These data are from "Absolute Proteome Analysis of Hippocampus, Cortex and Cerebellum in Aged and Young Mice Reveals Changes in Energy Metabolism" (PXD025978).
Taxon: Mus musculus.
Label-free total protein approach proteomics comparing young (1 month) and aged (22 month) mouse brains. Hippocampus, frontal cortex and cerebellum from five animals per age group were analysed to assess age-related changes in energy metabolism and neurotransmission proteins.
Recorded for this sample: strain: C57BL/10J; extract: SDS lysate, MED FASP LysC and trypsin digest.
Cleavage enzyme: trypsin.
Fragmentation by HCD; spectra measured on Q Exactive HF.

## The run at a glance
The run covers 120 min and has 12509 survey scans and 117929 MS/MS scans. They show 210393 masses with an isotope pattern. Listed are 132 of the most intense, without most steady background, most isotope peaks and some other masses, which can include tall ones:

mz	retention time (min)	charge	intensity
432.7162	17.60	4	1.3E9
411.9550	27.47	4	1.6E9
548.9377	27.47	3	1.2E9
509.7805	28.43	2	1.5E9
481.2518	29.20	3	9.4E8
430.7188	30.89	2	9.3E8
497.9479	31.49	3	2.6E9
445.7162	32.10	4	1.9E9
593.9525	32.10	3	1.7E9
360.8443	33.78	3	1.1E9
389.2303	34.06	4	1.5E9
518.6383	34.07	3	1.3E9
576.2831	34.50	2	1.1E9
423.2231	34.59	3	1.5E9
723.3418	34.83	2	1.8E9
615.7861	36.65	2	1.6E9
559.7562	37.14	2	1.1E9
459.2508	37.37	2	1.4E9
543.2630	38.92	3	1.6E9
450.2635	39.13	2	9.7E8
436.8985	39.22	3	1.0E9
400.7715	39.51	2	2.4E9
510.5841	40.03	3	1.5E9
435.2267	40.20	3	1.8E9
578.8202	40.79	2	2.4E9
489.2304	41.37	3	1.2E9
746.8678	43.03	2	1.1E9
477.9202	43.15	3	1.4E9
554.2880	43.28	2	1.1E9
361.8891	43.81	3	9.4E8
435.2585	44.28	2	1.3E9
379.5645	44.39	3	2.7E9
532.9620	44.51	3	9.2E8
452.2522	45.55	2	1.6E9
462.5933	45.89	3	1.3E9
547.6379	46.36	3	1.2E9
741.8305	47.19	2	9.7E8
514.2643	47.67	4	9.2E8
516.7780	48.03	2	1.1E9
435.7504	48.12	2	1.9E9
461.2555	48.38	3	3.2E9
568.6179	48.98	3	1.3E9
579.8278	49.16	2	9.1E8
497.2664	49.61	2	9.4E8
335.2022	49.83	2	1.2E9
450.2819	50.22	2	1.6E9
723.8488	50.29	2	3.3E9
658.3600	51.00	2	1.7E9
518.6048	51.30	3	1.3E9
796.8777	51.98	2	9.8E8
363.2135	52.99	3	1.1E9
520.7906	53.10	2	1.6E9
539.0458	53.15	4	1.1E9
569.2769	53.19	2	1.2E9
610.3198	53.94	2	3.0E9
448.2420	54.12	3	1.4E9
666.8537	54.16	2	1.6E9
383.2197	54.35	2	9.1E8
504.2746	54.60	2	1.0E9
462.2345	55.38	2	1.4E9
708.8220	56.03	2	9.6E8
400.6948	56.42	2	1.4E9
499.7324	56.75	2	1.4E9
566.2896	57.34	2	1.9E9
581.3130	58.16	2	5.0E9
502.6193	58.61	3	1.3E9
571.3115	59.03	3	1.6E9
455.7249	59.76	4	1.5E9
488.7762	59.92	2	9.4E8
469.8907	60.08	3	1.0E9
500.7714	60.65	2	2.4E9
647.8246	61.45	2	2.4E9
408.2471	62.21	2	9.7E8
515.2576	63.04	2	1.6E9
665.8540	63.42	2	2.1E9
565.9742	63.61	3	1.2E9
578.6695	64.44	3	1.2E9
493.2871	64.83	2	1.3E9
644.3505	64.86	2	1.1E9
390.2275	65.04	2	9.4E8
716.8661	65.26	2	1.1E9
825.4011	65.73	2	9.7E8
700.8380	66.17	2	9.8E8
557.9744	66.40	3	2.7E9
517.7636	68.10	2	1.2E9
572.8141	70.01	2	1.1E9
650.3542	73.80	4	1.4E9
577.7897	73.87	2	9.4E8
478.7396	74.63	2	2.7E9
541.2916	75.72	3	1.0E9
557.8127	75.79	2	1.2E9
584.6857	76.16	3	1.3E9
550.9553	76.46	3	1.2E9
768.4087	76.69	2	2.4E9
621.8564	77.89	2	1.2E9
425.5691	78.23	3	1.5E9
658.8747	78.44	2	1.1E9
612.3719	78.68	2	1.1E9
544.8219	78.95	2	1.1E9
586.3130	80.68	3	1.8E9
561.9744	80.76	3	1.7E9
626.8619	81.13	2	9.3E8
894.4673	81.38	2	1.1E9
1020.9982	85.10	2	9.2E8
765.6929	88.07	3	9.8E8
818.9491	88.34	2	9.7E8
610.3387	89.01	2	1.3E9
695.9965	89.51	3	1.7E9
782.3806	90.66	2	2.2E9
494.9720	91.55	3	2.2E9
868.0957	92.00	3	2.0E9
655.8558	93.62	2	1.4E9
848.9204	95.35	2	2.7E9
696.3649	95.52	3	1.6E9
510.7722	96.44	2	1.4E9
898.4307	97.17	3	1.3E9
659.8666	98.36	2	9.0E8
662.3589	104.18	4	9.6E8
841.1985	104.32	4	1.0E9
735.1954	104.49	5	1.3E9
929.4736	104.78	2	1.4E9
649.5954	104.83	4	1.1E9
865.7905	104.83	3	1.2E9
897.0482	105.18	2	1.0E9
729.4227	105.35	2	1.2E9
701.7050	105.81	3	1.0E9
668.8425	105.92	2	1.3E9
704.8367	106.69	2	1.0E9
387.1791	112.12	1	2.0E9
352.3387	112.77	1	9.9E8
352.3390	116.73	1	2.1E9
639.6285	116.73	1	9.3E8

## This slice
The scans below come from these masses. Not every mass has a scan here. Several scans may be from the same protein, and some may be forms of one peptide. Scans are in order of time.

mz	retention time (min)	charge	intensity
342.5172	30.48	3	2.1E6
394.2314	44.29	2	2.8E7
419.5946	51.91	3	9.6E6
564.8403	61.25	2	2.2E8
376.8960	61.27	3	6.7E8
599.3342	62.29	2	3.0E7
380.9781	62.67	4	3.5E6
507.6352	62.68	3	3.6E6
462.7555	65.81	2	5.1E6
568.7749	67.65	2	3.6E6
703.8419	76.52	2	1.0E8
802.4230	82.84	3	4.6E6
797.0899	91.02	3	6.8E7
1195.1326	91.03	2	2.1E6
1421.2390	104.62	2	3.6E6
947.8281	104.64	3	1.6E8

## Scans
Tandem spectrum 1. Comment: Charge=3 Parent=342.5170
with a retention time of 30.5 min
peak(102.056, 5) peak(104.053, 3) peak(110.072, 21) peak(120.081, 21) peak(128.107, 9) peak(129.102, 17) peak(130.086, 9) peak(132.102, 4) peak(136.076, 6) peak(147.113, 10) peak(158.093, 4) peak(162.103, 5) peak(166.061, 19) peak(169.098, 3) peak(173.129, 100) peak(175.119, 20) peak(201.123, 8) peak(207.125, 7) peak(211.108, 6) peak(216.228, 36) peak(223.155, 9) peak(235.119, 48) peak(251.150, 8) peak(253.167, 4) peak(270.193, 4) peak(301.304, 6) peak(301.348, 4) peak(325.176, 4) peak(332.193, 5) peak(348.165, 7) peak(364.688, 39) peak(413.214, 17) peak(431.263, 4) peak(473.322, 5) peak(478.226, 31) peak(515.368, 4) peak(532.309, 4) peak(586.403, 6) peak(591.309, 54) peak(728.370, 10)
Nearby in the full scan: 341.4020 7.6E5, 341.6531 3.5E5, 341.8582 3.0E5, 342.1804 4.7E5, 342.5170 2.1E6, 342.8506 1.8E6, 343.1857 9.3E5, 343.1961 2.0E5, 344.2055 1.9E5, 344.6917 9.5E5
Putative peptide: SIPHITSDR (0.99)
Fragment annotation: immonium H = 110.072, y1-NH3 = 158.093, a2 = 173.129, y1 = 175.119, b2 = 201.123, PH-CO internal = 207.125, HI-CO internal = 223.155, PH internal = 235.119, HI internal = 251.150, y6++ = 364.688, y7++ = 413.214, y4 = 478.226, y5 = 591.309, y6 = 728.370

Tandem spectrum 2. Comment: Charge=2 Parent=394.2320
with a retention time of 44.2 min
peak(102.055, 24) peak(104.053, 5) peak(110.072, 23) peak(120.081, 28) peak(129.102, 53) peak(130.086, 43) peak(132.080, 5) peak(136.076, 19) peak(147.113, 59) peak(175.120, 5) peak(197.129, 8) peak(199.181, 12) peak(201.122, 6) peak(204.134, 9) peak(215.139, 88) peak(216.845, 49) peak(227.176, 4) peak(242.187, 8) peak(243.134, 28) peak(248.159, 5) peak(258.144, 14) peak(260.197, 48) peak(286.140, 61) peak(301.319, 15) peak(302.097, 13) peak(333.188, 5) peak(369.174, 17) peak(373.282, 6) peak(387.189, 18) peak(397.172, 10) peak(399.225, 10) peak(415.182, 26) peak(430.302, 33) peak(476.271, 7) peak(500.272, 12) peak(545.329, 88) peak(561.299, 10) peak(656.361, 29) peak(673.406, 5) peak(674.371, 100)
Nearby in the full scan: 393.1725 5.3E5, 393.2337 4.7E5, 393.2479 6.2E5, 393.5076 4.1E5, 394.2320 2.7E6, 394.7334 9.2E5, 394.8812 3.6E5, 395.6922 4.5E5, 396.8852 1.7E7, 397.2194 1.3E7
Putative peptide: LEDGLIK (0.99)
Fragment annotation: immonium E = 102.055, y1-H2O = 129.102, y1-NH3 = 130.086, y1 = 147.113, LI-CO internal = 199.181, a2 = 215.139, LI internal = 227.176, y2-H2O = 242.187, b2 = 243.134, y2 = 260.197, DGL internal = 286.140, EDG internal = 302.097, y3 = 373.282, a4 = 387.189, b4-H2O = 397.172, DGLI internal = 399.225, b4 = 415.182, y4 = 430.302, y5 = 545.329, y6-H2O = 656.361, y6 = 674.371

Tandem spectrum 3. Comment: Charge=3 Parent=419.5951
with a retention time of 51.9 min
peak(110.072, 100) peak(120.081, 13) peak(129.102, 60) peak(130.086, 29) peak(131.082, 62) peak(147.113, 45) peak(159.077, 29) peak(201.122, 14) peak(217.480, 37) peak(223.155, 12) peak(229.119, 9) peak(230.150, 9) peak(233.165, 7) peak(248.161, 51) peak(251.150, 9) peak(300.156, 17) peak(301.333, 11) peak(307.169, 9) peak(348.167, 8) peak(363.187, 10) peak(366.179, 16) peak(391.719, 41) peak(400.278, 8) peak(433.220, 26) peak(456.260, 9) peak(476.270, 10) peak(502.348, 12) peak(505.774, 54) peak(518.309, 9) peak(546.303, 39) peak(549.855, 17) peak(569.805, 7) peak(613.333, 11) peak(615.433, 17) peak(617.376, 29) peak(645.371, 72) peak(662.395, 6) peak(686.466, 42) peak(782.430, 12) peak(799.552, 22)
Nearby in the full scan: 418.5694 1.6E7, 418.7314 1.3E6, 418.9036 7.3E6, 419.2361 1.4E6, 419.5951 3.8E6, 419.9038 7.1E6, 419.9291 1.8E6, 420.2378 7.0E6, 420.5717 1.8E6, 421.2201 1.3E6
Putative peptide: SAADIIALARKK (0.99)
Fragment annotation: y1-H2O = 129.102, y1-NH3 = 130.086, a2 = 131.082, y1 = 147.113, b2 = 159.077, ADI internal = 300.156, y7++ = 400.278, y4 = 502.348, y10++ = 549.855, y5 = 615.433, y6 = 686.466, y7 = 799.552
Likely also present: RFELVHIDTK, 3+, precursor 419.90. Ions: y2 = 248.161, y3 = 363.187, b3 = 433.220, y4 = 476.270, b4 = 546.303, y5 = 613.333, b5 = 645.371, b6 = 782.430

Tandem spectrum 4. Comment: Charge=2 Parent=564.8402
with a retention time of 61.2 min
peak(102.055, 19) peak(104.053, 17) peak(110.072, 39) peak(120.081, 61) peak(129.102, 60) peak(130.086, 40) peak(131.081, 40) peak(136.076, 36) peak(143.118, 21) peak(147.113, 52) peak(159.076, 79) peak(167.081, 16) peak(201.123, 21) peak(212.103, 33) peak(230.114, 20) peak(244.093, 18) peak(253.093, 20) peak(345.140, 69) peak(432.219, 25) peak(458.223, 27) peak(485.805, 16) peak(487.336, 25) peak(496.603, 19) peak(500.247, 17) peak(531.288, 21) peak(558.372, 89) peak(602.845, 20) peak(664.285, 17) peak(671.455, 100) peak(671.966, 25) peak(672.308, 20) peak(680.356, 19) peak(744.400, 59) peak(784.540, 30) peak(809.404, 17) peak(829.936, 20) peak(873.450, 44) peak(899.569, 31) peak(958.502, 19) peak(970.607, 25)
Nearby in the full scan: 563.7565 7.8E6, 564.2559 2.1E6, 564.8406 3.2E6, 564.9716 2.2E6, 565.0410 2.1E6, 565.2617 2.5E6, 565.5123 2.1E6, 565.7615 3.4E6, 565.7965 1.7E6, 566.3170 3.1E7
Against scan 3, the neutral mass is about 128.10 Da lighter. Recurring here: that scan's b2 and y1. Moved by the same mass, divided by the ion's charge: that scan's y5 to 487.336 (y4 here), y6 to 558.372 (y5 here), y7 to 671.455 (y6 here), y10++ to 485.805 (y9++ here).
Putative peptide: SAADIIALARK (0.99)
Fragment annotation: y1-H2O = 129.102, y1-NH3 = 130.086, a2 = 131.081, y1 = 147.113, b2 = 159.076, b3-H2O = 212.103, b3 = 230.114, b4 = 345.140, b5 = 458.223, y9++ = 485.805, y4 = 487.336, y5 = 558.372, y6 = 671.455, y7 = 784.540, y8 = 899.569, y9 = 970.607

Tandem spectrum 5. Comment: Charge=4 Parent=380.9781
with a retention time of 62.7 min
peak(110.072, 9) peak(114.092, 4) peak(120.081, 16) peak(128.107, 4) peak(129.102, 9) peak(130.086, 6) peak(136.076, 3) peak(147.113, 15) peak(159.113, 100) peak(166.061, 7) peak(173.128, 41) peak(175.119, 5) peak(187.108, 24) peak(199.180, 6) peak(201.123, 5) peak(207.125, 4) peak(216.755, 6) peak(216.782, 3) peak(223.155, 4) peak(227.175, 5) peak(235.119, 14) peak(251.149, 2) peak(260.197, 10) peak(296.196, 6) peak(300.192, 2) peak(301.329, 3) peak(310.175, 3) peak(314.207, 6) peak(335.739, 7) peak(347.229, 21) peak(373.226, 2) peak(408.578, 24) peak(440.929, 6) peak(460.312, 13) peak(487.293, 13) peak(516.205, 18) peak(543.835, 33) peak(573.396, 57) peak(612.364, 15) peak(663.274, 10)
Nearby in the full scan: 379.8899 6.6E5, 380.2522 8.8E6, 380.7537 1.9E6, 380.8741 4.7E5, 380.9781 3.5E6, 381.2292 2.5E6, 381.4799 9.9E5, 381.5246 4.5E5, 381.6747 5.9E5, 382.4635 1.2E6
Compared with scan 1, this peptide measures about 495.35 Da heavier. The peaks in common include scan 1's b2 and y1. Shifted by that mass, divided by the ion's charge: that scan's y6++ to 612.364 (y10++ here).
Putative peptide: SIPHITSDRLLIR (0.99)
Fragment annotation: immonium H = 110.072, a2 = 173.128, y1 = 175.119, b2 = 201.123, y5++ = 335.739, y10+++ = 408.578, y11+++ = 440.929, y8++ = 487.293, y9++ = 543.835, y10++ = 612.364

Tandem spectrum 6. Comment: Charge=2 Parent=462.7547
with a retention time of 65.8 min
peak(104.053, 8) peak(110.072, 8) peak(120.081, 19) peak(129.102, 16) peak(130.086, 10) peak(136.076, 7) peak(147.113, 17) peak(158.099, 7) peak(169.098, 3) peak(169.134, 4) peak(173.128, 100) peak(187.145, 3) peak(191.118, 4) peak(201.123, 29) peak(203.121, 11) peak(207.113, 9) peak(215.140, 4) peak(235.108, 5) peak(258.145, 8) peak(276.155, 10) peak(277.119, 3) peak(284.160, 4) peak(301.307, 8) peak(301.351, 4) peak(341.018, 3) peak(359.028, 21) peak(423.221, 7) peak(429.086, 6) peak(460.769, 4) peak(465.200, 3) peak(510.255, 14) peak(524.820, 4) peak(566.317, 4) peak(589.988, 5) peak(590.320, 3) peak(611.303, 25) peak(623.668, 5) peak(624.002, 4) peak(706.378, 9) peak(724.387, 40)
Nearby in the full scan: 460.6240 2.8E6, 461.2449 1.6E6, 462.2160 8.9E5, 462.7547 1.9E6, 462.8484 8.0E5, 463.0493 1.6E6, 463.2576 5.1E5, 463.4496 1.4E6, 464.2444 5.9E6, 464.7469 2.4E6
Putative peptide: SLLTSFEK (0.99)
Fragment annotation: immonium F = 120.081, y1-H2O = 129.102, y1-NH3 = 130.086, y1 = 147.113, a2 = 173.128, LT-CO internal = 187.145, b2 = 201.123, SF-CO internal = 207.113, LT internal = 215.140, SF internal = 235.108, y2-H2O = 258.145, y2 = 276.155, FE internal = 277.119, y3 = 423.221, TSFE internal = 465.200, y4 = 510.255, y5 = 611.303, y6-H2O = 706.378, y6 = 724.387

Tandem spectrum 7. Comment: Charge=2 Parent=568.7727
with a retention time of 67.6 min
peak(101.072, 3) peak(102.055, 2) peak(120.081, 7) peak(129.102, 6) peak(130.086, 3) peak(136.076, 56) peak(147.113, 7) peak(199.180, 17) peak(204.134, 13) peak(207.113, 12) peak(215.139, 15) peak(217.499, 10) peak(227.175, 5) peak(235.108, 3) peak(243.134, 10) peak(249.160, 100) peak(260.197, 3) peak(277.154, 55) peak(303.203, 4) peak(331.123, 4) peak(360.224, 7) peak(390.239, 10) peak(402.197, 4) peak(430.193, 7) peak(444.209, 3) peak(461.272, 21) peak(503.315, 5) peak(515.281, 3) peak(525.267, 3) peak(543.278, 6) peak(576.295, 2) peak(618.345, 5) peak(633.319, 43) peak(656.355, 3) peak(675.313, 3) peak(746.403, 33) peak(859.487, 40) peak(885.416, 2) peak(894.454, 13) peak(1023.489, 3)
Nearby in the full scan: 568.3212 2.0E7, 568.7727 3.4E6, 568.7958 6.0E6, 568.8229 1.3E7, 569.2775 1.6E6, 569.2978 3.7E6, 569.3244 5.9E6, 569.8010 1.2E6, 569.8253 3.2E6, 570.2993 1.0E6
Putative peptide: SFQVYMAYK (0.45)
Fragment annotation: immonium Q = 101.072, immonium F = 120.081, y1-H2O = 129.102, y1-NH3 = 130.086, immonium Y = 136.076, y1 = 147.113, a2 = 207.113, b2 = 235.108, y8++ = 525.267, y5 = 675.313, y7-NH3 = 885.416

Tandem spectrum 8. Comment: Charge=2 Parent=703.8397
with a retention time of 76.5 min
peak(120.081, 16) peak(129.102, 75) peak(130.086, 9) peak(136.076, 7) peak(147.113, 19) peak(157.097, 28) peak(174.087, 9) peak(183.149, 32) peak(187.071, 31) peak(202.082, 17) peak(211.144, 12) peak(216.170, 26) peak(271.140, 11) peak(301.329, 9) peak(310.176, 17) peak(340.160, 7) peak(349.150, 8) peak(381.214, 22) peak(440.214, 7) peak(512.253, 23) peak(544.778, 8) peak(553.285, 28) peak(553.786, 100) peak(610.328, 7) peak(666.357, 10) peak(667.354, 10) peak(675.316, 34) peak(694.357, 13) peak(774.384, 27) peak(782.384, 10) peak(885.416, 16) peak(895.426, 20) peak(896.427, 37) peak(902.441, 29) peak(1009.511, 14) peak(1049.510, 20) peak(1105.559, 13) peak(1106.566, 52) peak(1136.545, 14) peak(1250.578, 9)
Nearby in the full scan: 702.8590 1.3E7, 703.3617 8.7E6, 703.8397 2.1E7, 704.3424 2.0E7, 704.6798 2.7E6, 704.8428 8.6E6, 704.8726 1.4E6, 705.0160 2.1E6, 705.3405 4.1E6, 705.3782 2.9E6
Putative peptide: GVNSFQVYMAYK (0.99)
Fragment annotation: immonium F = 120.081, a2 = 129.102, y1-NH3 = 130.086, immonium Y = 136.076, y1 = 147.113, b2 = 157.097, NS-CO internal = 174.087, NS internal = 202.082, b3 = 271.140, y2 = 310.176, b4-H2O = 340.160, NSF internal = 349.150, y3 = 381.214, y4 = 512.253, y5 = 675.316, y6 = 774.384, y7-NH3 = 885.416, b8 = 895.426, y7 = 902.441, y8 = 1049.510, y9 = 1136.545, y10 = 1250.578

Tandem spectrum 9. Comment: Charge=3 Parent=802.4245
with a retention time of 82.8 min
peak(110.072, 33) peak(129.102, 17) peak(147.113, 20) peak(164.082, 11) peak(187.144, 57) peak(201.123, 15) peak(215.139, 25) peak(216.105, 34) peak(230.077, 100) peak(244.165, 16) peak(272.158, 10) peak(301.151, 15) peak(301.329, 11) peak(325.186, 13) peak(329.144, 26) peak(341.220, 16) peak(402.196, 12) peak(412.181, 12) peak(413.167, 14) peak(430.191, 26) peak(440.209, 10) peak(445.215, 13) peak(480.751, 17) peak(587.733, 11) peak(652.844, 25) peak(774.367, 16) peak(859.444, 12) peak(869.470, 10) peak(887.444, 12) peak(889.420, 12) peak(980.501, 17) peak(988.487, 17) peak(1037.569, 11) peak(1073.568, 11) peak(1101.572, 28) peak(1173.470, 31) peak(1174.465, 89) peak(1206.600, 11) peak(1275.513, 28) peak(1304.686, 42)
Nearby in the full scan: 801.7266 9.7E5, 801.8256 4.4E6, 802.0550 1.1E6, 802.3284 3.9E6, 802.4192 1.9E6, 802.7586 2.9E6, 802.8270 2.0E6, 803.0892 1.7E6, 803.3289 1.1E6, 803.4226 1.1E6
Putative peptide: TIEANGRM[Oxidation]VIPGGIDVNTYLQK (0.85)
Fragment annotation: y1-H2O = 129.102, y1 = 147.113, a2 = 187.144, b2 = 215.139, IPGG internal = 325.186, DVN internal = 329.144, DVNT internal = 430.191, b8++ = 445.215, y12++ = 652.844, b8 = 889.420, y8 = 980.501, b9 = 988.487, b10-CH4SO = 1037.569, b10 = 1101.572, y12 = 1304.686

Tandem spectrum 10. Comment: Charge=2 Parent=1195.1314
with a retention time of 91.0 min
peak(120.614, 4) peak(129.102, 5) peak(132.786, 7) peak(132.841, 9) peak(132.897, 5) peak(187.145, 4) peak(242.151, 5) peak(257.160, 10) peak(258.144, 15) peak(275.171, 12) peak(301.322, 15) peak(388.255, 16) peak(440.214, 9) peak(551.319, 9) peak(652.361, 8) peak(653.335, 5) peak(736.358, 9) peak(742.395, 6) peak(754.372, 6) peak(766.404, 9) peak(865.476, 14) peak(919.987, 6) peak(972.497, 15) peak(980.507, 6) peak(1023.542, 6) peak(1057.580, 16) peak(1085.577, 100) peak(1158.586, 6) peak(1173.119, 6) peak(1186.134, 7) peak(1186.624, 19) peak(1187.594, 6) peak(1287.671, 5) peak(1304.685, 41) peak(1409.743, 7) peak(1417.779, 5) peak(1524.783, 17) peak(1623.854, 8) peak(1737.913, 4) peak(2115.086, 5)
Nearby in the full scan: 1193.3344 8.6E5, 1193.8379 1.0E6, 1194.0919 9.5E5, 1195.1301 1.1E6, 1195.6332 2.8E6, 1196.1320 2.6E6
Against scan 9, the neutral mass is about 16.00 Da lighter. Recurring here: that scan's y8 and y12. Moved by the same mass: scan 9's b9 to 972.497, b10 to 1085.577.
Putative peptide: TIEANGRMVIPGGIDVNTYLQK (0.99)
Fragment annotation: y1-H2O = 129.102, a2 = 187.145, LQ internal = 242.151, y2-H2O = 257.160, y2-NH3 = 258.144, y2 = 275.171, y3 = 388.255, PGGID internal = 440.214, y4 = 551.319, y5 = 652.361, b15-NH3++ = 754.372, y6 = 766.404, y7 = 865.476, b18++ = 919.987, b9 = 972.497, y8 = 980.507, y19++ = 1023.542, a10 = 1057.580, b10 = 1085.577, p-H2O++ = 1186.134, p-NH3++ = 1186.624, y12-NH3 = 1287.671, y12 = 1304.685, b14 = 1409.743, y13 = 1417.779, b15 = 1524.783, b16 = 1623.854, b17 = 1737.913, b20 = 2115.086

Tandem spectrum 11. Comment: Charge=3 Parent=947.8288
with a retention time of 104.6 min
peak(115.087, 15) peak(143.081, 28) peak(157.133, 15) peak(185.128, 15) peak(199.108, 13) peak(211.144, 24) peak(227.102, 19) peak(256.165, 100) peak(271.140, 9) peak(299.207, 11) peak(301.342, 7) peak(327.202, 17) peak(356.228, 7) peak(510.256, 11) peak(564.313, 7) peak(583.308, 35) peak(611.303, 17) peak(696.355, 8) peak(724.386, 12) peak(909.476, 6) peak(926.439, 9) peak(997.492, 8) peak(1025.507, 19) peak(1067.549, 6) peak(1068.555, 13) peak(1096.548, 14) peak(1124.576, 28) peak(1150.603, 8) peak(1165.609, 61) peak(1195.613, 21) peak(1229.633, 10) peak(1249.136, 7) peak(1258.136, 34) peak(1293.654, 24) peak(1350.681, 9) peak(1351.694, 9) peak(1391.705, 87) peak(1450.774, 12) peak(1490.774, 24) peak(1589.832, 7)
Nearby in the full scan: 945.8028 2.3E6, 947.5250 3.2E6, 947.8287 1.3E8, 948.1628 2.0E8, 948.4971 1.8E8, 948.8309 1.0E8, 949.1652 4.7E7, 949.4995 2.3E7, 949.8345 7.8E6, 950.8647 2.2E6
Against scan 6, this peptide measures about 1916.97 Da heavier. Recurring here: scan 6's y4, y5 and y6.
Putative peptide: AALAGGTTMIIDHVVPEPGSSLLTSFEK (0.90)
Fragment annotation: a2 = 115.087, b2 = 143.081, AL-CO internal = 157.133, AL internal = 185.128, PE-CO internal = 199.108, PE internal = 227.102, b3 = 256.165, a4 = 299.207, b4 = 327.202, y4 = 510.256, y11++ = 583.308, y5 = 611.303, y13++ = 696.355, y6 = 724.386, y10 = 1068.555, y21++ = 1150.603, y11 = 1165.609, y23++ = 1229.633, y24-H2O++ = 1249.136, y24++ = 1258.136, y25++ = 1293.654, b14 = 1351.694, y13 = 1391.705, b15 = 1450.774, y14 = 1490.774, y15 = 1589.832

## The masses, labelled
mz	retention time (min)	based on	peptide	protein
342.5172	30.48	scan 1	SIPHITSDR	Crmp1
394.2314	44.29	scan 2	LEDGLIK	Crmp1
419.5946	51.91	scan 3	SAADIIALARKK	Crmp1
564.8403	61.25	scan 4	SAADIIALARK	Crmp1
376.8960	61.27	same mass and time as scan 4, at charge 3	SAADIIALARK	Crmp1
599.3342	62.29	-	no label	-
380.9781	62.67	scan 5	SIPHITSDRLLIR	Crmp1
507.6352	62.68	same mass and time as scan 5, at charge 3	SIPHITSDRLLIR	Crmp1
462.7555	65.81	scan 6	SLLTSFEK	Crmp1
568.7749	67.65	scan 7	SFQVYMAYK (only a guess)	Crmp1, if the peptide is right
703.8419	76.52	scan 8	GVNSFQVYMAYK	Crmp1
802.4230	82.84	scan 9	TIEANGRM[Oxidation]VIPGGIDVNTYLQK	Crmp1
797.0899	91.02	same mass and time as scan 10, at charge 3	TIEANGRMVIPGGIDVNTYLQK	Crmp1
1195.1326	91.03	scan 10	TIEANGRMVIPGGIDVNTYLQK	Crmp1
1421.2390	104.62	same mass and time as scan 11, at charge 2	AALAGGTTMIIDHVVPEPGSSLLTSFEK	Crmp1
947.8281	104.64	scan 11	AALAGGTTMIIDHVVPEPGSSLLTSFEK	Crmp1

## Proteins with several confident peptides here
- Scans 1, 2, 3, 4, 5, 6, 8, 9, 10 and 11: 9 peptides of Dihydropyrimidinase-related protein 1 (Crmp1, P97427). These scans cover residues 8-20, 37-43, 57-78, 95-122, 160-171 and 259-270 of its 572 residues. Scan 7 may belong here too.